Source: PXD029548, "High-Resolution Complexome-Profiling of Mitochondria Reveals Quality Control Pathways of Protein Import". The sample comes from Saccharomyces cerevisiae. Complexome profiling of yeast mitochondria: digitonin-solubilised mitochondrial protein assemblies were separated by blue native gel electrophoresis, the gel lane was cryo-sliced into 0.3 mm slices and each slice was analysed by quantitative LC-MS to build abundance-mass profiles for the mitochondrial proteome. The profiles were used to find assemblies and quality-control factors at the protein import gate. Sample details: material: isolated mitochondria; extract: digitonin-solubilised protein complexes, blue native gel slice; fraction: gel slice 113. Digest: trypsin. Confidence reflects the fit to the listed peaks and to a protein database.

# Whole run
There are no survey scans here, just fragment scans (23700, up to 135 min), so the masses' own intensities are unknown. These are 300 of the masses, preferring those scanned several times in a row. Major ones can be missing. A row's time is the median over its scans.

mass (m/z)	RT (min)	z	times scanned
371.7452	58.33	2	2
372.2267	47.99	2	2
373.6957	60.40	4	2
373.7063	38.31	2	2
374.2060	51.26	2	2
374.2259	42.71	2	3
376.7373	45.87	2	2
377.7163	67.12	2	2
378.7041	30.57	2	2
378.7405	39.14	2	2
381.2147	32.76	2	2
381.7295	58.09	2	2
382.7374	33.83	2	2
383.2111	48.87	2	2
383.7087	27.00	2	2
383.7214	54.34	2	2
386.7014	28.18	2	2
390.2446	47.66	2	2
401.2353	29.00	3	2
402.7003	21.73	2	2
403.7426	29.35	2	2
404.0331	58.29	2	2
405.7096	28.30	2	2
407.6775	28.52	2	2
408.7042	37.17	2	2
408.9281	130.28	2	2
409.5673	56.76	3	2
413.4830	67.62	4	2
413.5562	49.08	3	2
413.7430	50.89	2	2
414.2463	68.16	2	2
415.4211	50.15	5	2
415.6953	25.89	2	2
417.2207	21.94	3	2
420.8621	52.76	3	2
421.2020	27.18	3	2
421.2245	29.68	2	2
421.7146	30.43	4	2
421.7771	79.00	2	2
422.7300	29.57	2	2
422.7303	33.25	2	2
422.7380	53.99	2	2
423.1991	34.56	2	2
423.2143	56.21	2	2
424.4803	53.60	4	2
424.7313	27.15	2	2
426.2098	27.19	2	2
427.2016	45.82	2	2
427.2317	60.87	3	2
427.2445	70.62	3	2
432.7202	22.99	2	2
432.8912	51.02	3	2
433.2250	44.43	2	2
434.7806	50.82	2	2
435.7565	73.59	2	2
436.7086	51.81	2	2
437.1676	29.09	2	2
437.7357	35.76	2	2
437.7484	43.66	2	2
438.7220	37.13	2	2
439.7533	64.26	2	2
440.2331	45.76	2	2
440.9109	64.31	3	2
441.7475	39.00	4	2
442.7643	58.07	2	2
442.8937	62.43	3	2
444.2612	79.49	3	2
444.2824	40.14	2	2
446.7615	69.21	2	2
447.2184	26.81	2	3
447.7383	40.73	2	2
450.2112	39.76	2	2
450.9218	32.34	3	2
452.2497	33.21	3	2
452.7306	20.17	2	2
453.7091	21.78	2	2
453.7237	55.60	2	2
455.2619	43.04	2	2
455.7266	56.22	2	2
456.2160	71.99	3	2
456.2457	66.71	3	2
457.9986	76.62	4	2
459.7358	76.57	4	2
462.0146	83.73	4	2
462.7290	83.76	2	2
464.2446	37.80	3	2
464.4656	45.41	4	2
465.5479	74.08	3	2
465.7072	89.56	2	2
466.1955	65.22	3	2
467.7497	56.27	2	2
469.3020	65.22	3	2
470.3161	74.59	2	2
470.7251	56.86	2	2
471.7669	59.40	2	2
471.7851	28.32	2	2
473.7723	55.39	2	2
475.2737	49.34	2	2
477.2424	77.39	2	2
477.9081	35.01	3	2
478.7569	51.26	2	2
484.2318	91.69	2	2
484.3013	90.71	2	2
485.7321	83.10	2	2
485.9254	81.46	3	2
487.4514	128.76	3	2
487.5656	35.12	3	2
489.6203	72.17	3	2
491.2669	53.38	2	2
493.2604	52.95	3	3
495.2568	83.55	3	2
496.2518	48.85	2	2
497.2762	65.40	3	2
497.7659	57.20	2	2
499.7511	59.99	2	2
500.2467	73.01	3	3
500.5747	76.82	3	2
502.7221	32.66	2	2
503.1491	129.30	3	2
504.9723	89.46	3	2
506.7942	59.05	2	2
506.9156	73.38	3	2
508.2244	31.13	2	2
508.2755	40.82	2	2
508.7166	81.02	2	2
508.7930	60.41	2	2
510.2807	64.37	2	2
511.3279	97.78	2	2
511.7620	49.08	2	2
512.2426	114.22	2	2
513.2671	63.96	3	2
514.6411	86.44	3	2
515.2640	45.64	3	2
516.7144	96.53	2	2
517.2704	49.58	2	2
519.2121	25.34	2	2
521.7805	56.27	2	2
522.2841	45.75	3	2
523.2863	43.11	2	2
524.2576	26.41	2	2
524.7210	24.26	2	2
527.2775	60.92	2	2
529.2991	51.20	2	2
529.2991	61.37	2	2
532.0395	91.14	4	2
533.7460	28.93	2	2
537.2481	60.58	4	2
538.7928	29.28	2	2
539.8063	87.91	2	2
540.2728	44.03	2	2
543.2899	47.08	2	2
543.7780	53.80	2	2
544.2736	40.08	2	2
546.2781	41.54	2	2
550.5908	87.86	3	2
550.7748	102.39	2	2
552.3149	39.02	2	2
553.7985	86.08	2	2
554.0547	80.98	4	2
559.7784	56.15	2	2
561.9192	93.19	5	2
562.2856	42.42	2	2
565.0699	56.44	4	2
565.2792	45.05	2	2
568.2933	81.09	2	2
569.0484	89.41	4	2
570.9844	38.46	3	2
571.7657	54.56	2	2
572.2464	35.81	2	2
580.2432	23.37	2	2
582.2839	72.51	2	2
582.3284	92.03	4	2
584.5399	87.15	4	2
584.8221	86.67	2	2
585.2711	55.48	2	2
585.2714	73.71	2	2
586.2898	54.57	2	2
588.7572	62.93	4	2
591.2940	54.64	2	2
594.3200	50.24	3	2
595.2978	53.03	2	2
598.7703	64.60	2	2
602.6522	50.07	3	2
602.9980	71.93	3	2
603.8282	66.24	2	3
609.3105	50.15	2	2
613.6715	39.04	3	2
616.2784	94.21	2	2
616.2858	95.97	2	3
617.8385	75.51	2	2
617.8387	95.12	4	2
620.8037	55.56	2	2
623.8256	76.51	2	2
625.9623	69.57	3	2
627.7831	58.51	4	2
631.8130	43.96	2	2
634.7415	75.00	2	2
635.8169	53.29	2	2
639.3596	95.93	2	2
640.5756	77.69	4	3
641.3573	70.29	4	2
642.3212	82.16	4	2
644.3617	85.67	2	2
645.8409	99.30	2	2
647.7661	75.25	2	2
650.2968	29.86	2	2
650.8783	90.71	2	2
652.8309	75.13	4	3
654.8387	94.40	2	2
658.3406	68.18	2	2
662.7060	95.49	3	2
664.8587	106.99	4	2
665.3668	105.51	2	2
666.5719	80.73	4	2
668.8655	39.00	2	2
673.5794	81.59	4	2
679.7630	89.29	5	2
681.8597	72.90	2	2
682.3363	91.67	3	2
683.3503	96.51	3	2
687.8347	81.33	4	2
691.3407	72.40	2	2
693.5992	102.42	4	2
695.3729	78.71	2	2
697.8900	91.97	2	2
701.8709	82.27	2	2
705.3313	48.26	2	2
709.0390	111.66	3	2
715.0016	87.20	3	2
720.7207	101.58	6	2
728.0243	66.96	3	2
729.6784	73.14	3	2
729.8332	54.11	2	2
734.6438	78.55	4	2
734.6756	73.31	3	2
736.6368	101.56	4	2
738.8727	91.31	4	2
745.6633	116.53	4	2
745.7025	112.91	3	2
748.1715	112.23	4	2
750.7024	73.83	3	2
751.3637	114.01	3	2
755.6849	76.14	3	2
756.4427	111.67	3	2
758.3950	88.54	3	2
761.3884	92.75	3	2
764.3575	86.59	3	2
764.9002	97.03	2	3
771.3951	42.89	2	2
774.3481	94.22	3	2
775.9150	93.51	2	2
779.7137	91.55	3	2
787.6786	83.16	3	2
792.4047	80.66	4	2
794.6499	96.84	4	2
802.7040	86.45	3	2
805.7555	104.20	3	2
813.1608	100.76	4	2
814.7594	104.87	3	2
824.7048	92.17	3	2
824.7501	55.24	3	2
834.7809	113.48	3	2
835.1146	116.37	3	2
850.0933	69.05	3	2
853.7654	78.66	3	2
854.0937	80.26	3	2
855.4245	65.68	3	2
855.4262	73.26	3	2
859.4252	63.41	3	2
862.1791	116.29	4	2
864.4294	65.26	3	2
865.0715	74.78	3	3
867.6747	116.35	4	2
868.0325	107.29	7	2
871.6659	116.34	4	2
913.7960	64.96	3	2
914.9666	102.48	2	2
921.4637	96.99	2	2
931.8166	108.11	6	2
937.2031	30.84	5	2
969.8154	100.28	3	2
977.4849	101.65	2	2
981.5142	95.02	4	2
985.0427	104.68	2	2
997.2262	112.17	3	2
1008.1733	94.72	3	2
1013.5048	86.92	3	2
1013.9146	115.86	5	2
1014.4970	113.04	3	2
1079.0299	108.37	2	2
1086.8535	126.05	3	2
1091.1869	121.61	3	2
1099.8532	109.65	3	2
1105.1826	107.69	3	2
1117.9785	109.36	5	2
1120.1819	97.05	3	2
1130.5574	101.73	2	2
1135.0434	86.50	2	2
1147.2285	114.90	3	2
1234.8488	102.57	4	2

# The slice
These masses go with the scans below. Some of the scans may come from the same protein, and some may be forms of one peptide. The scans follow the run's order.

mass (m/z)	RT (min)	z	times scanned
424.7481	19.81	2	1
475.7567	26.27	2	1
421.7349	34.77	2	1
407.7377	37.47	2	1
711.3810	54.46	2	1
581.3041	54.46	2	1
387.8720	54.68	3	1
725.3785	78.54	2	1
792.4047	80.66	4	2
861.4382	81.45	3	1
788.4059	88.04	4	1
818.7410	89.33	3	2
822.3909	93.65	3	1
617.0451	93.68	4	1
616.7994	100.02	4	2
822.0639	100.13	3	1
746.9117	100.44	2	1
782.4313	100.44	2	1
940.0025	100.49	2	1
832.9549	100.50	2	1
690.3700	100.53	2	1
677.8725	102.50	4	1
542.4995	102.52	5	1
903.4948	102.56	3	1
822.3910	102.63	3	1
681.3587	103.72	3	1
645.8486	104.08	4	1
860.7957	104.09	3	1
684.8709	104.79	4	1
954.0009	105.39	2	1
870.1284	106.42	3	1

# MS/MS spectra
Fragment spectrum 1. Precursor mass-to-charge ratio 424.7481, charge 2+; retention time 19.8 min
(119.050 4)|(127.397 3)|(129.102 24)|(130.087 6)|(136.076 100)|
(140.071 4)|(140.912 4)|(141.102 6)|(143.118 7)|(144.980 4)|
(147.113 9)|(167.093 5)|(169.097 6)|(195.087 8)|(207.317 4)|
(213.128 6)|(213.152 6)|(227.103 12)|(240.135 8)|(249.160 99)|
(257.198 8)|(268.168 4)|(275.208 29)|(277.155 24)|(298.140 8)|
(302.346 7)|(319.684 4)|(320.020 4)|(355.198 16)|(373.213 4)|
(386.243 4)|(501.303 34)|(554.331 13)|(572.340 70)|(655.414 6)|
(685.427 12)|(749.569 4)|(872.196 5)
Interpreted peaks: y1-H2O (129.10), y1-NH3 (130.09), immonium Y (136.08), AP-CO internal (141.10), y1 (147.11), AP internal (169.10), PE internal (227.10), a2 (249.16), y2-H2O (257.20), y2 (275.21), b2 (277.16), APE internal (298.14), PEK internal (355.20), y3-H2O (386.24), y4 (501.30), y5-H2O (554.33), y5 (572.34), y6 (685.43)
What it could be:
- YIAPEKK - 0.99
From: L-lactate dehydrogenase (cytochrome) (CYB2, P00175)

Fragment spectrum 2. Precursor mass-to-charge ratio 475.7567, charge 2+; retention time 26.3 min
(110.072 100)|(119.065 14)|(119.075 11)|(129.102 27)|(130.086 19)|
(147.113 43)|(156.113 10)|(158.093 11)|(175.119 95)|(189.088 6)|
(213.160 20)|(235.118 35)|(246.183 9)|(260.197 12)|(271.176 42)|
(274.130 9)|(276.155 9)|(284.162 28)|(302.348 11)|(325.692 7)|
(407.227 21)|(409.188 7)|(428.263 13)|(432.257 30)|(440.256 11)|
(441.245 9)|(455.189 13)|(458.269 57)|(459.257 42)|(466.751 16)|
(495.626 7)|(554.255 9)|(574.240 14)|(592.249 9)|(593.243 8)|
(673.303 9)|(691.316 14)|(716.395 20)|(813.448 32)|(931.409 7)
Interpreted peaks: immonium H (110.07), y1-H2O (129.10), y1-NH3 (130.09), y1 (147.11), VI internal (213.16), b2 (235.12), y2 (260.20), b3-H2O (274.13), y8^2 (407.23), PGGQD internal (455.19), parent-H2O^2 (466.75), PGGQDV internal (554.26), b6-H2O (574.24), b6 (592.25), b7-H2O (673.30), b7 (691.32), y7 (716.40), y8 (813.45)
What it could be:
- HPGGQDVIK - 0.99
From: L-lactate dehydrogenase (cytochrome) (CYB2, P00175)

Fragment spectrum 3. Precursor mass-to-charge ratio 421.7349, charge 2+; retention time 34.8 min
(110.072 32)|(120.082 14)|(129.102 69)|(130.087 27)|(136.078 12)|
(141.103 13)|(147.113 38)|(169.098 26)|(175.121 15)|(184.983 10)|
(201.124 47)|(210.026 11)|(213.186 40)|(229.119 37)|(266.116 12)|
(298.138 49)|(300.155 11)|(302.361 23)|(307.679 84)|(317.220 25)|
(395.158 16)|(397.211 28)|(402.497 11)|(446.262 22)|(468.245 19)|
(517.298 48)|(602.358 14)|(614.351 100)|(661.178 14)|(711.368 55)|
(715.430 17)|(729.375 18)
Interpreted peaks: y1-H2O (129.10), y1-NH3 (130.09), PA-CO internal (141.10), y1 (147.11), PA internal (169.10), a2 (201.12), b2 (229.12), PAE internal (298.14), AEV internal (300.16), y6^2 (307.68), y3 (317.22), b4 (397.21), y4 (446.26), PAEVA internal (468.25), y5 (517.30), y6 (614.35), y7-H2O (711.37), y7 (729.38)
What it could be:
- IS(+27.99)PAEVAK - 0.80
- (+27.99)-ISPAEVAK - 0.10
The doubt is over which residue is modified.
From: L-lactate dehydrogenase (cytochrome) (CYB2, P00175)

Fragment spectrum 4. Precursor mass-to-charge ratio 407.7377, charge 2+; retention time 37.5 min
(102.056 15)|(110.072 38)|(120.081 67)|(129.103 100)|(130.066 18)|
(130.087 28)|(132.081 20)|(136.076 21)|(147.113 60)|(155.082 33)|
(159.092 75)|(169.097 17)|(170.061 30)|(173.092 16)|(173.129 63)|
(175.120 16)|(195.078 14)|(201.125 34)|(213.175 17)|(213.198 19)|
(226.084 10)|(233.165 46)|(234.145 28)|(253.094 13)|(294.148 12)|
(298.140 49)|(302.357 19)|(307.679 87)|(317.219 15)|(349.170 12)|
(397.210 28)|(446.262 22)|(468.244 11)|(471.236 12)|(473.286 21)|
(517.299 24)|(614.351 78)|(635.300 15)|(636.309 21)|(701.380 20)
Interpreted peaks: immonium E (102.06), y1-H2O (129.10), y1-NH3 (130.09), y1 (147.11), a2 (173.13), b2 (201.13), PAE internal (298.14), y6^2 (307.68), y3 (317.22), PAEV internal (397.21), y4 (446.26), PAEVA internal (468.24), y5 (517.30), y6 (614.35), y7 (701.38)
What it could be:
- ISPAEVAK - 0.99
From: L-lactate dehydrogenase (cytochrome) (CYB2, P00175)

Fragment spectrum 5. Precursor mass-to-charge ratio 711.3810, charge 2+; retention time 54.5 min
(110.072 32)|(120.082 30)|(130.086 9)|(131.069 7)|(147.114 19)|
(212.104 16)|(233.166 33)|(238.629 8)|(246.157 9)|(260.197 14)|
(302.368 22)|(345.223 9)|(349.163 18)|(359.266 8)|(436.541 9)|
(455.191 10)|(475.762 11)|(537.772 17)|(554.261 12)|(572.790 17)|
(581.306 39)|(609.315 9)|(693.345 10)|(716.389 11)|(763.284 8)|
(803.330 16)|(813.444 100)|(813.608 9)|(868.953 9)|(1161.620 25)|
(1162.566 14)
Compared with scan 2, the neutral mass is about 471.25 Da heavier. Recurring here: scan 2's y1, y2, y7 and y8. Moved by the same mass: scan 2's b7 to 1162.57 (b11 here).
Interpreted peaks: immonium H (110.07), immonium F (120.08), y1-NH3 (130.09), y1 (147.11), PN internal (212.10), a2 (233.17), y2 (260.20), PNH internal (349.16), y3 (359.27), PGGQD internal (455.19), y9^2 (475.76), PGGQDV internal (554.26), b11-H2O^2 (572.79), y11^2 (581.31), b5 (609.32), y7 (716.39), y8 (813.44), y11 (1161.62), b11 (1162.57)
What it could be:
- FLPNHPGGQDVIK - 0.99
From: L-lactate dehydrogenase (cytochrome) (CYB2, P00175)

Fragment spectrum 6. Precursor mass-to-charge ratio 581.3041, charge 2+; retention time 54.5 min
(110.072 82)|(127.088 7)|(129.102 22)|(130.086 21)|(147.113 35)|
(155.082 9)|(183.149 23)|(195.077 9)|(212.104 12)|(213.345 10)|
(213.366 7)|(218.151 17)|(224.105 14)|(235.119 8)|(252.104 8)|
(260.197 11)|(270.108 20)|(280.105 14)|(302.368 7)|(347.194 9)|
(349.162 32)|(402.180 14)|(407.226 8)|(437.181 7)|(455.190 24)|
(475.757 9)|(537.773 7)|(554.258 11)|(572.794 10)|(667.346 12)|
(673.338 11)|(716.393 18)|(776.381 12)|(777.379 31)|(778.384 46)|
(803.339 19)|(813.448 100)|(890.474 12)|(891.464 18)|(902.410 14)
Relative to scan 2, this peptide measures about 211.09 Da heavier. Recurring here: that scan's y1, y2, y7, y8 and y8^2. Moved by the same mass: scan 2's b6 to 803.34 (b8 here), b7 to 902.41 (b9 here).
Interpreted peaks: immonium H (110.07), PG-CO internal (127.09), y1-H2O (129.10), y1-NH3 (130.09), y1 (147.11), PG internal (155.08), b2-NH3 (195.08), b2 (212.10), HP internal (235.12), y2 (260.20), b3 (349.16), y8^2 (407.23), PGGQD internal (455.19), y9^2 (475.76), PGGQDV internal (554.26), parent-NH3^2 (572.79), y7 (716.39), b8 (803.34), y8 (813.45), b9 (902.41)
What it could be:
- PNHPGGQDVIK - 0.99
From: L-lactate dehydrogenase (cytochrome) (CYB2, P00175)

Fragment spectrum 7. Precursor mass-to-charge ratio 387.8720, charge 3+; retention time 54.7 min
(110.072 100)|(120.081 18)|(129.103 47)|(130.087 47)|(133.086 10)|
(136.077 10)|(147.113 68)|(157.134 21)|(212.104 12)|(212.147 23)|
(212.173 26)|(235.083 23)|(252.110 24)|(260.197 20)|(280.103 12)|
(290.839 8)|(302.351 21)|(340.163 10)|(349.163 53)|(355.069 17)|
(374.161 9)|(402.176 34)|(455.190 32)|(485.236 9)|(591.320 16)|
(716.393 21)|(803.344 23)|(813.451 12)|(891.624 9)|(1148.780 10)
Same neutral mass as scan 6, in a different charge state and at about the same time. Recurring here: scan 6's b2, b3, b8, y1, y2, y7 and y8.
Interpreted peaks: immonium H (110.07), y1-H2O (129.10), y1-NH3 (130.09), y1 (147.11), b2 (212.10), NH internal (252.11), y2 (260.20), PGGQ internal (340.16), b3 (349.16), b8^2 (402.18), PGGQD internal (455.19), y7 (716.39), b8 (803.34), y8 (813.45)
What it could be:
- PNHPGGQDVIK - 0.99
From: L-lactate dehydrogenase (cytochrome) (CYB2, P00175)

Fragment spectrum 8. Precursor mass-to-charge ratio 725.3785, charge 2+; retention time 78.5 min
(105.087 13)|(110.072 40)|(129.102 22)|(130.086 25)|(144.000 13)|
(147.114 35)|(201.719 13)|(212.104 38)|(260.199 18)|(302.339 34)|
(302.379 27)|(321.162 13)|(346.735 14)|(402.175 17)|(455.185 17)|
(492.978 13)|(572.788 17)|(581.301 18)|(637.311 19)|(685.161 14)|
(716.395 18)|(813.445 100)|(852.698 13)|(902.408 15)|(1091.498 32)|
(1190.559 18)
Compared with scan 5, the neutral mass is about 28.00 Da heavier. Shared peaks include that scan's y1, y2, y7, y8 and y11^2. Moved by the same mass: that scan's b5 to 637.31, b11 to 1190.56.
Interpreted peaks: immonium H (110.07), y1-H2O (129.10), y1-NH3 (130.09), y1 (147.11), PN internal (212.10), y2 (260.20), y11-NH3^2 (572.79), y11^2 (581.30), b5 (637.31), y7 (716.40), y8 (813.45), b10 (1091.50), b11 (1190.56)
What it could be:
- (+27.99)-FLPNHPGGQDVIK - 0.85
From: L-lactate dehydrogenase (cytochrome) (CYB2, P00175)

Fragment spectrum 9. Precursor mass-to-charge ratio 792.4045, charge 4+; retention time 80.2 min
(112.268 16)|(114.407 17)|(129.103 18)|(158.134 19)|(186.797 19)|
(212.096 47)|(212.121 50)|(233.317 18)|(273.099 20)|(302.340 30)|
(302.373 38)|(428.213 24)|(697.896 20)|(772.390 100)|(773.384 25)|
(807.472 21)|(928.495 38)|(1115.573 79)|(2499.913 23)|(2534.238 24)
Interpreted peaks: y14^2 (772.39), b9 (928.50), y10 (1115.57)
What it could be:
- KLGPLQGSM(+15.99)PPELVC(+57.02)PPYAPGETKEDIAR - 0.60
From: L-lactate dehydrogenase (cytochrome) (CYB2, P00175), if the peptide is right

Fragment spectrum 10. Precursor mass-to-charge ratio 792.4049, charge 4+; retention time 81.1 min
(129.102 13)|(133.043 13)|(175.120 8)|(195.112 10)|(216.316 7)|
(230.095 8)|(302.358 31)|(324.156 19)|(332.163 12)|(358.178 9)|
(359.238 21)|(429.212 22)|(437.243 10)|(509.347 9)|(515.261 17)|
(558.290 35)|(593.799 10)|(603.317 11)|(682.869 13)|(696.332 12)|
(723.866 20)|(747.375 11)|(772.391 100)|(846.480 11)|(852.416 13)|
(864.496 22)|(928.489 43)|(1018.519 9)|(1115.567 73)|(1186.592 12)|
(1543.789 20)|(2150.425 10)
Interpreted peaks: immonium C(cam) (133.04), y1 (175.12), PP internal (195.11), PPE internal (324.16), PYA internal (332.16), PPY internal (358.18), y3 (359.24), PPYA internal (429.21), PPEL internal (437.24), b5 (509.35), y14^3 (515.26), y10^2 (558.29), y11^2 (593.80), y5 (603.32), b13^2 (682.87), y13^2 (723.87), y14^2 (772.39), y15^2 (852.42), b9-CH4SO (864.50), b9 (928.49), y9 (1018.52), y10 (1115.57), y11 (1186.59), y14 (1543.79)
What it could be:
- KLGPLQGSM(+15.99)PPELVC(+57.02)PPYAPGETKEDIAR - 0.90
From: L-lactate dehydrogenase (cytochrome) (CYB2, P00175)

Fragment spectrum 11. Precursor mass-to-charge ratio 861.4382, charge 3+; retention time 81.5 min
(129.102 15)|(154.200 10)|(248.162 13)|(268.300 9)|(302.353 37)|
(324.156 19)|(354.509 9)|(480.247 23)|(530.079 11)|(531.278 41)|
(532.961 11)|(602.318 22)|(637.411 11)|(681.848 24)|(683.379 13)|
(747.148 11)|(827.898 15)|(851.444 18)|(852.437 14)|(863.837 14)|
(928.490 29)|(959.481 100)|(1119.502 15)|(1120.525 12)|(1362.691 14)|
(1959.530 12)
Relative to scan 10, this peptide measures about 584.30 Da lighter. Shared peaks include that scan's b9. Shifted by that mass, divided by the ion's charge: scan 10's y10 to 531.28 (y5 here), y14 to 959.48 (y9 here), y14^2 to 480.25 (y9^2 here).
Interpreted peaks: y1-H2O (129.10), y2 (248.16), PPE internal (324.16), y9^2 (480.25), y5 (531.28), y6 (602.32), b6 (637.41), y15^2 (827.90), b16-NH3^2 (852.44), b9 (928.49), y9 (959.48), y10 (1119.50)
What it could be:
- KLGPLQGSM(+15.99)PPELVC(+57.02)PPYAPGETK - 0.90
From: L-lactate dehydrogenase (cytochrome) (CYB2, P00175)

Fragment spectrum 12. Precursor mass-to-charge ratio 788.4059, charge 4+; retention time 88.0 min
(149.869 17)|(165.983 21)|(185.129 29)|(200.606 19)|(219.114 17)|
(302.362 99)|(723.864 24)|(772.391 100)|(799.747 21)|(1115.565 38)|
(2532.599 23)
Compared with scan 10, this peptide measures about 16.00 Da lighter. Recurring here: scan 10's y10, y13^2 and y14^2.
Interpreted peaks: y13^2 (723.86), y14^2 (772.39), y10 (1115.57)
What it could be:
- KLGPLQGSMPPELVC(+57.02)PPYAPGETKEDIAR - 0.60
From: L-lactate dehydrogenase (cytochrome) (CYB2, P00175), if the peptide is right

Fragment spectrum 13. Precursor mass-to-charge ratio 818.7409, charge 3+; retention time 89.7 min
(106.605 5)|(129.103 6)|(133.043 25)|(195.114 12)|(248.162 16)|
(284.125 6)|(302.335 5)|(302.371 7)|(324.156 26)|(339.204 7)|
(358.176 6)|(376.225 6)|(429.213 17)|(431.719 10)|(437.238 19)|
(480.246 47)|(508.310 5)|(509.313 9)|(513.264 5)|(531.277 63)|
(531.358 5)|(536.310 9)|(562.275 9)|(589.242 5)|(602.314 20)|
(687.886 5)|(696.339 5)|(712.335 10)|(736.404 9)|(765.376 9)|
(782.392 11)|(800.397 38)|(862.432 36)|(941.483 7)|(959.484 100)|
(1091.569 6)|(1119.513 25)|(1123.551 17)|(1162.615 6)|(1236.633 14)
Relative to scan 11, this peptide measures about 128.09 Da lighter. Shared peaks include that scan's y2, y5, y6, y9, y9^2 and y10. Moved by the same mass: that scan's b6 to 509.31 (b5 here), b9 to 800.40 (b8 here).
Interpreted peaks: y1-H2O (129.10), immonium C(cam) (133.04), PP internal (195.11), y2 (248.16), PGE internal (284.13), PPE internal (324.16), PLQ internal (339.20), PPY internal (358.18), PPYA internal (429.21), y8^2 (431.72), PPEL internal (437.24), y9^2 (480.25), b5 (509.31), y5-H2O (513.26), y5 (531.28), PPELV internal (536.31), y6 (602.31), PPELVC(+57.02) internal (696.34), b8-CH4SO (736.40), y7 (765.38), b8-H2O (782.39), b8 (800.40), y8 (862.43), y9-H2O (941.48), y9 (959.48), y10 (1119.51), b11 (1123.55), b12 (1236.63)
What it could be:
- LGPLQGSM(+15.99)PPELVC(+57.02)PPYAPGETK - 0.99
From: L-lactate dehydrogenase (cytochrome) (CYB2, P00175)

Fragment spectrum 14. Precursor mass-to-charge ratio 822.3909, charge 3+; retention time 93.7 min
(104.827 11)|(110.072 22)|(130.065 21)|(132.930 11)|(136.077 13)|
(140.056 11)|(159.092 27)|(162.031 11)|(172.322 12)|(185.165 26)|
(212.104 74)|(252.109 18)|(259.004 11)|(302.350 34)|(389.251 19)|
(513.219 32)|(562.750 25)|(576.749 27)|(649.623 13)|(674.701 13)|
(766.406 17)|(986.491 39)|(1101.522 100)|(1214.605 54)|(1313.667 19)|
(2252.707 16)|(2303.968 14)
Interpreted peaks: immonium H (110.07), immonium Y (136.08), immonium W (159.09), b2 (252.11), y3 (389.25), b9^2 (576.75), y6 (766.41), y8 (986.49), y9 (1101.52), y10 (1214.61), y11 (1313.67)
What it could be:
- HNKPDDC(+57.02)WVVIN(+0.98)GYVYDLTR - 0.90
From: L-lactate dehydrogenase (cytochrome) (CYB2, P00175)

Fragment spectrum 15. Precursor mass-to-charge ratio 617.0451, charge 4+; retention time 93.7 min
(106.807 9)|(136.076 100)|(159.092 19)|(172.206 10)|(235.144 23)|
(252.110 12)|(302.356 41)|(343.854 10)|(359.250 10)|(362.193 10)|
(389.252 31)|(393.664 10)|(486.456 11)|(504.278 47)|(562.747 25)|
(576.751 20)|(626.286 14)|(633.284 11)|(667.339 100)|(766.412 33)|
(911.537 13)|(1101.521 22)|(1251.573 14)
The same neutral mass as scan 14, at another charge and at about the same time. The peaks in common include that scan's b2, b9^2, y3, y6 and y9.
Interpreted peaks: immonium Y (136.08), immonium W (159.09), b2 (252.11), b3-H2O (362.19), y3 (389.25), y4 (504.28), b9^2 (576.75), b10^2 (626.29), y5 (667.34), y6 (766.41), y9 (1101.52), b10 (1251.57)
What it could be:
- HNKPDDC(+57.02)WVVIN(+0.98)GYVYDLTR - 0.90
From: L-lactate dehydrogenase (cytochrome) (CYB2, P00175)

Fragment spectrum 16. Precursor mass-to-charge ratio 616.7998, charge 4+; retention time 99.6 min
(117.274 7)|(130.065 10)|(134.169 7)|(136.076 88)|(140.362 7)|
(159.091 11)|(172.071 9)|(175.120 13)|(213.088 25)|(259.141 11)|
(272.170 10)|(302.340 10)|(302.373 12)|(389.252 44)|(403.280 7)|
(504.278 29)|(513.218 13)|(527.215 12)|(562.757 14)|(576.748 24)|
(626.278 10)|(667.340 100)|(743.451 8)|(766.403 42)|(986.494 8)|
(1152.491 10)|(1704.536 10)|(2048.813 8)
Relative to scan 14, this peptide measures about 0.98 Da lighter. Shared peaks include scan 14's b9^2, y3, y6 and y8.
Interpreted peaks: immonium Y (136.08), immonium W (159.09), NG internal (172.07), y1 (175.12), PD internal (213.09), y2-NH3 (259.14), y3 (389.25), y4 (504.28), b8^2 (527.22), b9^2 (576.75), b10^2 (626.28), y5 (667.34), y6 (766.40), y8 (986.49), b9 (1152.49)
What it could be:
- HNKPDDC(+57.02)WVVINGYVYDLTR - 0.90
From: L-lactate dehydrogenase (cytochrome) (CYB2, P00175)

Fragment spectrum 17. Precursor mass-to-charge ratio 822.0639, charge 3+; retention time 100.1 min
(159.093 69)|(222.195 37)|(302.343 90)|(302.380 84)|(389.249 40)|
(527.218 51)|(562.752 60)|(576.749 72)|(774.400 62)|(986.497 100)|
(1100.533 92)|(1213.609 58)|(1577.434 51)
Same neutral mass as scan 16, in a different charge state. Recurring here: scan 16's b8^2, b9^2, y3 and y8.
Interpreted peaks: immonium W (159.09), y3 (389.25), b8^2 (527.22), b9^2 (576.75), y8 (986.50), y9 (1100.53), y10 (1213.61)
What it could be:
- HNKPDDC(+57.02)WVVINGYVYDLTR - 0.90
From: L-lactate dehydrogenase (cytochrome) (CYB2, P00175)

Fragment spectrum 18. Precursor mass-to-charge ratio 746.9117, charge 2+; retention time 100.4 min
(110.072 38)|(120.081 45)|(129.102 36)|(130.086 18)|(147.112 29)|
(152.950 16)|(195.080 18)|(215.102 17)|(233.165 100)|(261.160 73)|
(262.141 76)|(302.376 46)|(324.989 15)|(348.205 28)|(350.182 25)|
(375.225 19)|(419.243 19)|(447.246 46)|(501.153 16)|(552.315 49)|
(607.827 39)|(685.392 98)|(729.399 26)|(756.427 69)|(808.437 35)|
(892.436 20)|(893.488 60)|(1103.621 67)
Interpreted peaks: immonium H (110.07), immonium F (120.08), y1-H2O (129.10), y1-NH3 (130.09), y1 (147.11), a2 (233.17), b2 (261.16), y2 (262.14), PLH internal (348.21), y3 (375.23), PLHA internal (419.24), y8^2 (447.25), y10^2 (552.32), b11-NH3^2 (607.83), y6 (685.39), y7 (756.43), b7 (808.44), y8 (893.49), y10 (1103.62)
What it could be:
- IFEPLHAPNVIDK - 0.99
From: L-lactate dehydrogenase (cytochrome) (CYB2, P00175)

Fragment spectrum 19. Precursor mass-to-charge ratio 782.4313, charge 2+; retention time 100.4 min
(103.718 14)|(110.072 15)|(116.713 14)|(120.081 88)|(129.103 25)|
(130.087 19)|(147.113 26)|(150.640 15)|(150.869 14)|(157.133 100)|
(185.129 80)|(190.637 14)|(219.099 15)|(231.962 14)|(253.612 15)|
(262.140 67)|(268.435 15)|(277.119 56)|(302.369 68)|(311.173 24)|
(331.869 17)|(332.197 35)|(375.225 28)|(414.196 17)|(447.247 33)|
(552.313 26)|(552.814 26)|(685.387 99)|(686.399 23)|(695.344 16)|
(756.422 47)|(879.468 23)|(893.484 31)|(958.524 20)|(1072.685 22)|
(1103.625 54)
Compared with scan 18, the neutral mass is about 71.04 Da heavier. The peaks in common include scan 18's y2, y3, y6, y7, y8, y8^2, y10 and y10^2. Moved by the same mass: that scan's b2 to 332.20 (b3 here), b7 to 879.47 (b8 here).
Interpreted peaks: immonium H (110.07), immonium F (120.08), y1-H2O (129.10), y1-NH3 (130.09), y1 (147.11), a2 (157.13), b2 (185.13), y2 (262.14), FE internal (277.12), PNV internal (311.17), b3 (332.20), y3 (375.23), y8^2 (447.25), y10^2 (552.31), y10^2 isotope (552.81), y6 (685.39), y7 (756.42), b8 (879.47), y8 (893.48), b9-H2O (958.52), y10 (1103.63)
What it could be:
- AIFEPLHAPNVIDK - 0.99
From: L-lactate dehydrogenase (cytochrome) (CYB2, P00175)

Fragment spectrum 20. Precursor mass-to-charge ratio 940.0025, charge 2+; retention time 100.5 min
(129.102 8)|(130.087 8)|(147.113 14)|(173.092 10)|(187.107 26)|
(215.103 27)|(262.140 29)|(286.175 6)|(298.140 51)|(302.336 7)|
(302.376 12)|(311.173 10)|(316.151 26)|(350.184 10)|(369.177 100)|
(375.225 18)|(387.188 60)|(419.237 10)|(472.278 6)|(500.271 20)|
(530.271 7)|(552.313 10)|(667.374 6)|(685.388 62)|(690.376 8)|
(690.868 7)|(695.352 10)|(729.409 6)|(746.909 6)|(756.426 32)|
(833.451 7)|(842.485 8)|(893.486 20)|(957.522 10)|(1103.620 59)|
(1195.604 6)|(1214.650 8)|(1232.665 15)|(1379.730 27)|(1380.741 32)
Compared with scan 19, this peptide measures about 315.14 Da heavier. Shared peaks include that scan's y1, y2, y3, y6, y7, y8, y10 and y10^2. Shifted by that mass: scan 19's b2 to 500.27 (b5 here).
Interpreted peaks: y1-H2O (129.10), y1-NH3 (130.09), y1 (147.11), TA internal (173.09), a2 (187.11), b2 (215.10), y2 (262.14), TAI internal (286.18), b3-H2O (298.14), PNV internal (311.17), b3 (316.15), b4-H2O (369.18), y3 (375.23), b4 (387.19), a5 (472.28), b5 (500.27), y10^2 (552.31), y6-H2O (667.37), y6 (685.39), y12^2 (690.38), y13^2 (746.91), y7 (756.43), y8 (893.49), y10 (1103.62), y11-H2O (1214.65), y11 (1232.67), y12 (1379.73), y12 isotope (1380.74)
What it could be:
- DVTAIFEPLHAPNVIDK - 0.99
From: L-lactate dehydrogenase (cytochrome) (CYB2, P00175)

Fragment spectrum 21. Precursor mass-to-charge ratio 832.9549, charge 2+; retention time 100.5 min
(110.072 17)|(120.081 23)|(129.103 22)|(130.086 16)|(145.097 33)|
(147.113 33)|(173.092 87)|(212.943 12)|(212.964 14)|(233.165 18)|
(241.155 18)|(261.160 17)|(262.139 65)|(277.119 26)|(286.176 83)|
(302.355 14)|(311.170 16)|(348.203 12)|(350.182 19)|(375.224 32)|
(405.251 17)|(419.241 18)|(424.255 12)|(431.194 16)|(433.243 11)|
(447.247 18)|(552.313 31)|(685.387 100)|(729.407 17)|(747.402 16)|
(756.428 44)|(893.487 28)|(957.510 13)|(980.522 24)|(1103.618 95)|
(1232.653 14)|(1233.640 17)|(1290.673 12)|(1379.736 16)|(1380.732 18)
Against scan 19, the neutral mass is about 101.05 Da heavier. The peaks in common include scan 19's y2, y3, y6, y7, y8, y8^2, y10 and y10^2. Shifted by that mass: scan 19's b2 to 286.18 (b3 here), b3 to 433.24 (b4 here), b8 to 980.52 (b9 here).
Interpreted peaks: immonium H (110.07), immonium F (120.08), y1-H2O (129.10), y1-NH3 (130.09), a2 (145.10), y1 (147.11), b2 (173.09), IF-CO internal (233.17), IF internal (261.16), y2 (262.14), FE internal (277.12), b3 (286.18), PNV internal (311.17), PLH internal (348.20), y3 (375.22), a4 (405.25), PLHA internal (419.24), PNVI internal (424.26), b4 (433.24), y8^2 (447.25), y10^2 (552.31), y6 (685.39), y7 (756.43), y8 (893.49), b9 (980.52), y10 (1103.62), y11 (1232.65), b12 (1290.67), y12 (1379.74), y12 isotope (1380.73)
What it could be:
- TAIFEPLHAPNVIDK - 0.99
From: L-lactate dehydrogenase (cytochrome) (CYB2, P00175)

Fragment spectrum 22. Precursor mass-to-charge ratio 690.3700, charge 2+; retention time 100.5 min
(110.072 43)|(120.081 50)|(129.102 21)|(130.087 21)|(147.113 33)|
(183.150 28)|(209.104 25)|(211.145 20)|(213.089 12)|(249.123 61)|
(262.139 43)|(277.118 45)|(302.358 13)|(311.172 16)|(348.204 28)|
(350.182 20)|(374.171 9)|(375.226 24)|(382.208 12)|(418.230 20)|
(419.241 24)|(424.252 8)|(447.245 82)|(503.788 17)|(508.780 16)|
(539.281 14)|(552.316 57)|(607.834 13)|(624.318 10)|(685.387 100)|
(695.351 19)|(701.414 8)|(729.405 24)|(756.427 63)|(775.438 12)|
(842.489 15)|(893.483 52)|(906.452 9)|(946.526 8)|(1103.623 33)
Compared with scan 18, the neutral mass is about 113.08 Da lighter. The peaks in common include that scan's y2, y3, y6, y7, y8, y8^2, y10 and y10^2. Shifted by that mass: that scan's b7 to 695.35 (b6 here).
Interpreted peaks: immonium H (110.07), immonium F (120.08), y1-H2O (129.10), y1-NH3 (130.09), y1 (147.11), PL-CO internal (183.15), HA internal (209.10), PL internal (211.15), a2 (249.12), y2 (262.14), b2 (277.12), PNV internal (311.17), PLH internal (348.20), b3 (374.17), y3 (375.23), APNV internal (382.21), PLHA internal (419.24), y8^2 (447.25), y9^2 (503.79), PNVID internal (539.28), y10^2 (552.32), y11-H2O^2 (607.83), b5 (624.32), y6 (685.39), b6 (695.35), y7 (756.43), y8 (893.48), b8 (906.45), y10 (1103.62)
What it could be:
- FEPLHAPNVIDK - 0.99
From: L-lactate dehydrogenase (cytochrome) (CYB2, P00175)

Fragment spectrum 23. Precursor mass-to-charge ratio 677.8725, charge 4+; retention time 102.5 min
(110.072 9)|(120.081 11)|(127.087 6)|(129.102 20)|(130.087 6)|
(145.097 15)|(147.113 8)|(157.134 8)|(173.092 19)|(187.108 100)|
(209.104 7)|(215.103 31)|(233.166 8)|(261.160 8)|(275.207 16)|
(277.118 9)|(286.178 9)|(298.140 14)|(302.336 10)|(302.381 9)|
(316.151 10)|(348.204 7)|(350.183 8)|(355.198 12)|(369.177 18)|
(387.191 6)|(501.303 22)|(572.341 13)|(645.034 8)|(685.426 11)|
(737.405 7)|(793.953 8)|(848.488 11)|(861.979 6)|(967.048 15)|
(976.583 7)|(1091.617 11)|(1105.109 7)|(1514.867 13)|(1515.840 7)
Relative to scan 20, this peptide measures about 829.47 Da heavier. The peaks in common include that scan's b2, b3, b4 and y1. Shifted by that mass, divided by the ion's charge: that scan's y2 to 1091.62 (y9 here), y6 to 1514.87 (y13 here), y10^2 to 967.05 (y17^2 here), y12^2 to 1105.11 (y19^2 here).
Interpreted peaks: immonium H (110.07), immonium F (120.08), y1-H2O (129.10), y1-NH3 (130.09), TA-CO internal (145.10), y1 (147.11), TA internal (173.09), a2 (187.11), HA internal (209.10), b2 (215.10), IF-CO internal (233.17), IF internal (261.16), y2 (275.21), FE internal (277.12), TAI internal (286.18), b3-H2O (298.14), b3 (316.15), PLH internal (348.20), PEK internal (355.20), b4-H2O (369.18), b4 (387.19), y4 (501.30), y5 (572.34), y17^3 (645.03), y6 (685.43), y7 (848.49), y15^2 (861.98), y17^2 (967.05), y8 (976.58), y9 (1091.62), y19^2 (1105.11), y13 (1514.87)
What it could be:
- DVTAIFEPLHAPNVIDKYIAPEKK - 0.99
From: L-lactate dehydrogenase (cytochrome) (CYB2, P00175)

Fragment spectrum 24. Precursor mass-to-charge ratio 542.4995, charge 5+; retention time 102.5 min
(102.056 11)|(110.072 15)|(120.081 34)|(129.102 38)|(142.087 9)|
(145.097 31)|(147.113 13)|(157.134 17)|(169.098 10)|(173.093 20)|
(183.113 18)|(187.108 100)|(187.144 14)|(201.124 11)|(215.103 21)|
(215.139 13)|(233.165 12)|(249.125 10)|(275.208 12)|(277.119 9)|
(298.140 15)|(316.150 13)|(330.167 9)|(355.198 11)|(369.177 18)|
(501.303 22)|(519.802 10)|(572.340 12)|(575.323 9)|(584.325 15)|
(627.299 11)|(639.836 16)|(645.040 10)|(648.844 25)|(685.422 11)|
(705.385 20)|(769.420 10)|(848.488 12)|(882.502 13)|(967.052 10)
The same neutral mass as scan 23, in a different charge state and at about the same time. The peaks in common include scan 23's y1, y2, y4, y5, y6, y7, y17^2 and y17^3.
Interpreted peaks: immonium E (102.06), immonium H (110.07), immonium F (120.08), y1-H2O (129.10), TA-CO internal (145.10), y1 (147.11), AP internal (169.10), TA internal (173.09), VT-H2O internal (183.11), a2 (187.11), VT internal (201.12), b2 (215.10), FE-CO internal (249.13), y2 (275.21), FE internal (277.12), b3-H2O (298.14), b3 (316.15), PEK internal (355.20), b4-H2O (369.18), y4 (501.30), y5 (572.34), y17^3 (645.04), y6 (685.42), y7 (848.49), y17^2 (967.05)
What it could be:
- DVTAIFEPLHAPNVIDKYIAPEKK - 0.90
From: L-lactate dehydrogenase (cytochrome) (CYB2, P00175)

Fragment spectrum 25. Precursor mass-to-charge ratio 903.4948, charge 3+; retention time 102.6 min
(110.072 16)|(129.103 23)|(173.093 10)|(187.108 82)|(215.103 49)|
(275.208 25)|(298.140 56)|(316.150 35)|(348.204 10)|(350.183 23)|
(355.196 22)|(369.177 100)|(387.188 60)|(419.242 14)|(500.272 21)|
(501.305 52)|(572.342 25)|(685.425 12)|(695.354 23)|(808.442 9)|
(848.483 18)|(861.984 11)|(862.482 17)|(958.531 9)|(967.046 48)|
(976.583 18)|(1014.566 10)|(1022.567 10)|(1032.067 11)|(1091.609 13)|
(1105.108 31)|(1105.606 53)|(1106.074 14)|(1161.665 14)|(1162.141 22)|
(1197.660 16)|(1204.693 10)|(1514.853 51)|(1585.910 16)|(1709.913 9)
The same neutral mass as scan 24, at another charge and at about the same time. Shared peaks include that scan's b2, b3, y2, y4, y5, y6, y7 and y17^2.
Interpreted peaks: immonium H (110.07), y1-H2O (129.10), TA internal (173.09), a2 (187.11), b2 (215.10), y2 (275.21), b3-H2O (298.14), b3 (316.15), PLH internal (348.20), PEK internal (355.20), b4-H2O (369.18), b4 (387.19), PLHA internal (419.24), b5 (500.27), y4 (501.31), y5 (572.34), y6 (685.43), y7 (848.48), y15^2 (861.98), y15^2 isotope (862.48), y17-NH3^2 (958.53), y17^2 (967.05), y8 (976.58), y18-H2O^2 (1022.57), y9 (1091.61), y19^2 (1105.11), y19^2 isotope (1105.61), y10 (1204.69), y13 (1514.85), y14 (1585.91)
What it could be:
- DVTAIFEPLHAPNVIDKYIAPEKK - 0.99
From: L-lactate dehydrogenase (cytochrome) (CYB2, P00175)

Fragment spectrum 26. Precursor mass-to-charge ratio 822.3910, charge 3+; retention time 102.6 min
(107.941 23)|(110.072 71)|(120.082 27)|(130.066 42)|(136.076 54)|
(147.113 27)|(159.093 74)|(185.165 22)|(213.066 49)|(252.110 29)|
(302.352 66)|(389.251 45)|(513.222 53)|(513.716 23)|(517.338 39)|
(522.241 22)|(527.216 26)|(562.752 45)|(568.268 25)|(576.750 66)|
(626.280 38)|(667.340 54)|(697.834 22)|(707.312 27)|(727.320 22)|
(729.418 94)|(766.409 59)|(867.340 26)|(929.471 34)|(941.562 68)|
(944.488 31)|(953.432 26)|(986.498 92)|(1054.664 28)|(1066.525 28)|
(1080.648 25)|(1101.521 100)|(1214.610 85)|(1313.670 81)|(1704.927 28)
The same neutral mass as scan 15, in a different charge state, but 9 min later. Shared peaks include scan 15's b2, b9^2, b10^2, y3, y5, y6 and y9.
Interpreted peaks: immonium H (110.07), immonium Y (136.08), immonium W (159.09), b2 (252.11), y3 (389.25), b8^2 (527.22), b9^2 (576.75), b10^2 (626.28), y5 (667.34), b6 (707.31), y6 (766.41), b7 (867.34), y7 (929.47), y8 (986.50), y9 (1101.52), y10 (1214.61), y11 (1313.67)
What it could be:
- HNKPDDC(+57.02)WVVIN(+0.98)GYVYDLTR - 0.99
From: L-lactate dehydrogenase (cytochrome) (CYB2, P00175)

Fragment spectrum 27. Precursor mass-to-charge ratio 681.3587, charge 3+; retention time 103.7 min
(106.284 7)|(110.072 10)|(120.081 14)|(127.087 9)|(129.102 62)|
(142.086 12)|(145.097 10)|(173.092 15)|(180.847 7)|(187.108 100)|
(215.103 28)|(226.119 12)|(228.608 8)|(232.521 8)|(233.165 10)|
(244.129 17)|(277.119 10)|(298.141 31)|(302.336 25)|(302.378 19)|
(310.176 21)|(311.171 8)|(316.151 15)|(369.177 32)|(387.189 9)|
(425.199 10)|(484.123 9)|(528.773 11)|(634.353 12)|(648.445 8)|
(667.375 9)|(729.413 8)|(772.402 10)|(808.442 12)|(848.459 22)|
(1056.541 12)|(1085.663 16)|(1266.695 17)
Against scan 20, the neutral mass is about 163.06 Da heavier. Shared peaks include scan 20's b2, b3 and b4. Moved by the same mass: that scan's y1 to 310.18 (y2 here), y2 to 425.20 (y3 here), y6 to 848.46 (y7 here), y8 to 1056.54 (y9 here), y10 to 1266.70 (y11 here).
Interpreted peaks: immonium H (110.07), immonium F (120.08), TA-CO internal (145.10), TA internal (173.09), a2 (187.11), b2 (215.10), DK internal (244.13), FE internal (277.12), b3-H2O (298.14), y2 (310.18), PNV internal (311.17), b3 (316.15), b4-H2O (369.18), b4 (387.19), y3 (425.20), y9^2 (528.77), PNVIDK internal (667.38), y7 (848.46), y9 (1056.54), y11 (1266.70)
What it could be:
- DVTAIFEPLHAPNVIDKY - 0.90
From: L-lactate dehydrogenase (cytochrome) (CYB2, P00175)

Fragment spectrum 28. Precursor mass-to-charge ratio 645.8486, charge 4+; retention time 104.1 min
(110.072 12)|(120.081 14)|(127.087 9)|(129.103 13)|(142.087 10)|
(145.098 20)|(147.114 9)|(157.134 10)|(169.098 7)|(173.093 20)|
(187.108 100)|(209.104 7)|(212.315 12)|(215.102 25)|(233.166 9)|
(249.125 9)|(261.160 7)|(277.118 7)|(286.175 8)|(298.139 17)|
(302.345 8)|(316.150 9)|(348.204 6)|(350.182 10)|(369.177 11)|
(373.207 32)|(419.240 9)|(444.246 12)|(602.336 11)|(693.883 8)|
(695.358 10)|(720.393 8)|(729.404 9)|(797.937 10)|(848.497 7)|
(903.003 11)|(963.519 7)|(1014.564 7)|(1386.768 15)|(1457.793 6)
Compared with scan 23, the neutral mass is about 128.10 Da lighter. The peaks in common include scan 23's b2, b3 and y1. Moved by the same mass: that scan's y4 to 373.21 (y3 here), y5 to 444.25 (y4 here), y7 to 720.39 (y6 here), y8 to 848.50 (y7 here), y9 to 963.52 (y8 here).
Interpreted peaks: immonium H (110.07), immonium F (120.08), y1-H2O (129.10), TA-CO internal (145.10), y1 (147.11), AP internal (169.10), TA internal (173.09), y3^2 (187.11), HA internal (209.10), b2 (215.10), IF-CO internal (233.17), FE-CO internal (249.13), IF internal (261.16), FE internal (277.12), TAI internal (286.18), b3-H2O (298.14), b3 (316.15), PLH internal (348.20), b4-H2O (369.18), y3 (373.21), PLHA internal (419.24), y4 (444.25), y16^3 (602.34), y12^2 (693.88), y6 (720.39), y13^2 (729.40), y14^2 (797.94), y7 (848.50), y16^2 (903.00), y8 (963.52), y12 (1386.77), y13 (1457.79)
What it could be:
- DVTAIFEPLHAPNVIDKYIAPEK - 0.99
From: L-lactate dehydrogenase (cytochrome) (CYB2, P00175)

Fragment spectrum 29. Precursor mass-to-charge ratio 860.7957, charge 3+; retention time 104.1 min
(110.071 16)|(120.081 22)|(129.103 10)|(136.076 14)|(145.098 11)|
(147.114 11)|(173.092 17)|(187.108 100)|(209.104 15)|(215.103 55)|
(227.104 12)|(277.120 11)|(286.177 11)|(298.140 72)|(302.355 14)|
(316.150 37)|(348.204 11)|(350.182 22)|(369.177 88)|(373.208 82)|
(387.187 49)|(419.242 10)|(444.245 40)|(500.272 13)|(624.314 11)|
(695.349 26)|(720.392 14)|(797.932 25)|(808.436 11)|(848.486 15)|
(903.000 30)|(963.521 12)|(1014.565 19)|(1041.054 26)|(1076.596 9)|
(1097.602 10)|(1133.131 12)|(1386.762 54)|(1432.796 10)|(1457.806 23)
Same neutral mass as scan 28, in a different charge state and at about the same time. Shared peaks include that scan's y4, y6, y7, y8, y12, y13, y14^2 and y16^2.
Interpreted peaks: immonium H (110.07), immonium F (120.08), y1-H2O (129.10), immonium Y (136.08), TA-CO internal (145.10), y1 (147.11), TA internal (173.09), y3^2 (187.11), HA internal (209.10), b2 (215.10), EP internal (227.10), FE internal (277.12), TAI internal (286.18), b3-H2O (298.14), b3 (316.15), PLH internal (348.20), b4-H2O (369.18), y3 (373.21), b4 (387.19), PLHA internal (419.24), y4 (444.25), b5 (500.27), y6 (720.39), y14^2 (797.93), y7 (848.49), y16^2 (903.00), y8 (963.52), y18^2 (1041.05), y9 (1076.60), y19^2 (1097.60), y12 (1386.76), y13 (1457.81)
What it could be:
- DVTAIFEPLHAPNVIDKYIAPEK - 0.99
From: L-lactate dehydrogenase (cytochrome) (CYB2, P00175)

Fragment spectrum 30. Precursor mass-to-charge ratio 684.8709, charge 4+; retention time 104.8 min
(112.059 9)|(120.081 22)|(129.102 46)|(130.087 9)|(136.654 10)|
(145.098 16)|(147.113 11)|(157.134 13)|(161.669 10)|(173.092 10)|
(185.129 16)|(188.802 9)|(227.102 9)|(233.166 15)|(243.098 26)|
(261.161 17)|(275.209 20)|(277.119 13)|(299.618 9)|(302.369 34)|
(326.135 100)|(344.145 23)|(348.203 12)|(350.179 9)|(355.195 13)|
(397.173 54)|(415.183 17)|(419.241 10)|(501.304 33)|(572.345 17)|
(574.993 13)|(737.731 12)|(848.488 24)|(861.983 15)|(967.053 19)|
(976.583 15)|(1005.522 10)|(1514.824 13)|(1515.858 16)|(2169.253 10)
Interpreted peaks: immonium F (120.08), y1-H2O (129.10), y1-NH3 (130.09), TA-CO internal (145.10), y1 (147.11), AI-CO internal (157.13), TA internal (173.09), AI internal (185.13), EP internal (227.10), IF-CO internal (233.17), b2 (243.10), IF internal (261.16), y2 (275.21), FE internal (277.12), b3-H2O (326.14), b3 (344.15), PLH internal (348.20), b4-H2O (397.17), b4 (415.18), PLHA internal (419.24), y4 (501.30), y5 (572.35), y15^3 (574.99), y7 (848.49), y15^2 (861.98), y17^2 (967.05), y8 (976.58)
What it could be:
- (+27.99)-DVTAIFEPLHAPNVIDKYIAPEKK - 0.40
From: L-lactate dehydrogenase (cytochrome) (CYB2, P00175), if the peptide is right

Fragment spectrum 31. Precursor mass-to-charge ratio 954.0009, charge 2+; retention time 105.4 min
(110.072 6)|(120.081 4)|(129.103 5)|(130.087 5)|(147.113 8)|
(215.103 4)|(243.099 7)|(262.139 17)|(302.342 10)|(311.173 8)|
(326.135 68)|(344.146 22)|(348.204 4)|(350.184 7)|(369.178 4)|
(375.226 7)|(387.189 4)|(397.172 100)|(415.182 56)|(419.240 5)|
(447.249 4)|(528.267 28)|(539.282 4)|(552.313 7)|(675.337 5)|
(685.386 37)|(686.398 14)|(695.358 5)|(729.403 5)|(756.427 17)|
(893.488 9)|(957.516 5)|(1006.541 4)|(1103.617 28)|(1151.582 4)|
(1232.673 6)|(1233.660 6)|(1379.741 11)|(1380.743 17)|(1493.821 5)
Compared with scan 20, this peptide measures about 28.00 Da heavier. Recurring here: scan 20's y3, y6, y7, y8, y10, y10^2, y11 and y12. Shifted by that mass: scan 20's b2 to 243.10, b3 to 344.15, b4 to 415.18, b5 to 528.27.
Interpreted peaks: immonium H (110.07), immonium F (120.08), y1-H2O (129.10), y1-NH3 (130.09), y1 (147.11), a2 (215.10), b2 (243.10), y2 (262.14), PNV internal (311.17), b3-H2O (326.14), b3 (344.15), PLH internal (348.20), y3 (375.23), a4 (387.19), b4-H2O (397.17), b4 (415.18), PLHA internal (419.24), y8^2 (447.25), b5 (528.27), PNVID internal (539.28), y10^2 (552.31), b6 (675.34), y6 (685.39), y7 (756.43), y8 (893.49), y10 (1103.62), b10 (1151.58), y11 (1232.67), y12 (1379.74), y12 isotope (1380.74)
What it could be:
- (+27.99)-DVTAIFEPLHAPNVIDK - 0.90
From: L-lactate dehydrogenase (cytochrome) (CYB2, P00175)

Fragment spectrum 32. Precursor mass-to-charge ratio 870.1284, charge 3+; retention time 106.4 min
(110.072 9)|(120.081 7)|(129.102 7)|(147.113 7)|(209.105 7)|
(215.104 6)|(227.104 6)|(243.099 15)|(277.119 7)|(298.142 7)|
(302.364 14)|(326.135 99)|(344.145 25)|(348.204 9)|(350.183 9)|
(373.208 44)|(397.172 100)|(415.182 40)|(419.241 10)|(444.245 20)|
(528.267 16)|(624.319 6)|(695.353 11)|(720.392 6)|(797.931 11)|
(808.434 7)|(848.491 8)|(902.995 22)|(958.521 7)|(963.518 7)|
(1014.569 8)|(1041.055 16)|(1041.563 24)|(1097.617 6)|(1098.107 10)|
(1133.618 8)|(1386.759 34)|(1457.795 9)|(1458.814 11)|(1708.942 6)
Relative to scan 28, the neutral mass is about 28.00 Da heavier. Shared peaks include that scan's y4, y6, y7, y8, y12, y13, y14^2 and y16^2. Moved by the same mass: scan 28's b2 to 243.10, b3 to 344.15.
Interpreted peaks: immonium H (110.07), immonium F (120.08), y1-H2O (129.10), y1 (147.11), HA internal (209.11), a2 (215.10), EP internal (227.10), b2 (243.10), FE internal (277.12), APE internal (298.14), b3-H2O (326.14), b3 (344.15), PLH internal (348.20), y3 (373.21), b4-H2O (397.17), b4 (415.18), PLHA internal (419.24), y4 (444.25), b5 (528.27), y6 (720.39), y14^2 (797.93), y7 (848.49), y16^2 (903.00), y17-H2O^2 (958.52), y8 (963.52), y18^2 (1041.06), y18^2 isotope (1041.56), y12 (1386.76), y13 (1457.80)
What it could be:
- (+27.99)-DVTAIFEPLHAPNVIDKYIAPEK - 0.90
From: L-lactate dehydrogenase (cytochrome) (CYB2, P00175)

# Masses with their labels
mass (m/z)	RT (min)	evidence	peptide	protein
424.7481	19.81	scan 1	YIAPEKK	CYB2
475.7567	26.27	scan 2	HPGGQDVIK	CYB2
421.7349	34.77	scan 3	IS(+27.99)PAEVAK (site uncertain)	CYB2
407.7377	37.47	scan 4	ISPAEVAK	CYB2
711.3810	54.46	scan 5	FLPNHPGGQDVIK	CYB2
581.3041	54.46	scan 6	PNHPGGQDVIK	CYB2
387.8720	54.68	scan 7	PNHPGGQDVIK	CYB2
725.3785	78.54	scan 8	(+27.99)-FLPNHPGGQDVIK	CYB2
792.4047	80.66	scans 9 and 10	KLGPLQGSM(+15.99)PPELVC(+57.02)PPYAPGETKEDIAR	CYB2
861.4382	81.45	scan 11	KLGPLQGSM(+15.99)PPELVC(+57.02)PPYAPGETK	CYB2
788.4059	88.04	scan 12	KLGPLQGSMPPELVC(+57.02)PPYAPGETKEDIAR (uncertain)	CYB2, if the peptide is right
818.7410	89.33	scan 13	LGPLQGSM(+15.99)PPELVC(+57.02)PPYAPGETK	CYB2
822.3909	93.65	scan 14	HNKPDDC(+57.02)WVVIN(+0.98)GYVYDLTR	CYB2
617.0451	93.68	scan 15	HNKPDDC(+57.02)WVVIN(+0.98)GYVYDLTR	CYB2
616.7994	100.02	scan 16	HNKPDDC(+57.02)WVVINGYVYDLTR	CYB2
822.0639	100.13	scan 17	HNKPDDC(+57.02)WVVINGYVYDLTR	CYB2
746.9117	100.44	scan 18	IFEPLHAPNVIDK	CYB2
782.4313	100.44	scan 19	AIFEPLHAPNVIDK	CYB2
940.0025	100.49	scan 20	DVTAIFEPLHAPNVIDK	CYB2
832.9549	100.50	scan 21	TAIFEPLHAPNVIDK	CYB2
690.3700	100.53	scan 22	FEPLHAPNVIDK	CYB2
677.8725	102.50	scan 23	DVTAIFEPLHAPNVIDKYIAPEKK	CYB2
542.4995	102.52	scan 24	DVTAIFEPLHAPNVIDKYIAPEKK	CYB2
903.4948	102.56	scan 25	DVTAIFEPLHAPNVIDKYIAPEKK	CYB2
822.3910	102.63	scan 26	HNKPDDC(+57.02)WVVIN(+0.98)GYVYDLTR	CYB2
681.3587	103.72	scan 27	DVTAIFEPLHAPNVIDKY	CYB2
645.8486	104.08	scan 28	DVTAIFEPLHAPNVIDKYIAPEK	CYB2
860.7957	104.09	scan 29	DVTAIFEPLHAPNVIDKYIAPEK	CYB2
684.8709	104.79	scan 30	(+27.99)-DVTAIFEPLHAPNVIDKYIAPEKK (only a guess)	CYB2, if the peptide is right
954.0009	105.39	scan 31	(+27.99)-DVTAIFEPLHAPNVIDK	CYB2
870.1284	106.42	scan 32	(+27.99)-DVTAIFEPLHAPNVIDKYIAPEK	CYB2

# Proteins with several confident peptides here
- Scans 1, 2, 3, 4, 5, 6, 7, 8, 10, 11, 13, 14, 15, 16, 17, 18, 19, 20, 21, 22, 23, 24, 25, 26, 27, 28, 29, 31 and 32: 17 peptides of L-lactate dehydrogenase (cytochrome) (CYB2, P00175). These scans cover residues 91-131 and 137-188 of its 591 residues. Scans 9, 12 and 30 may belong here too.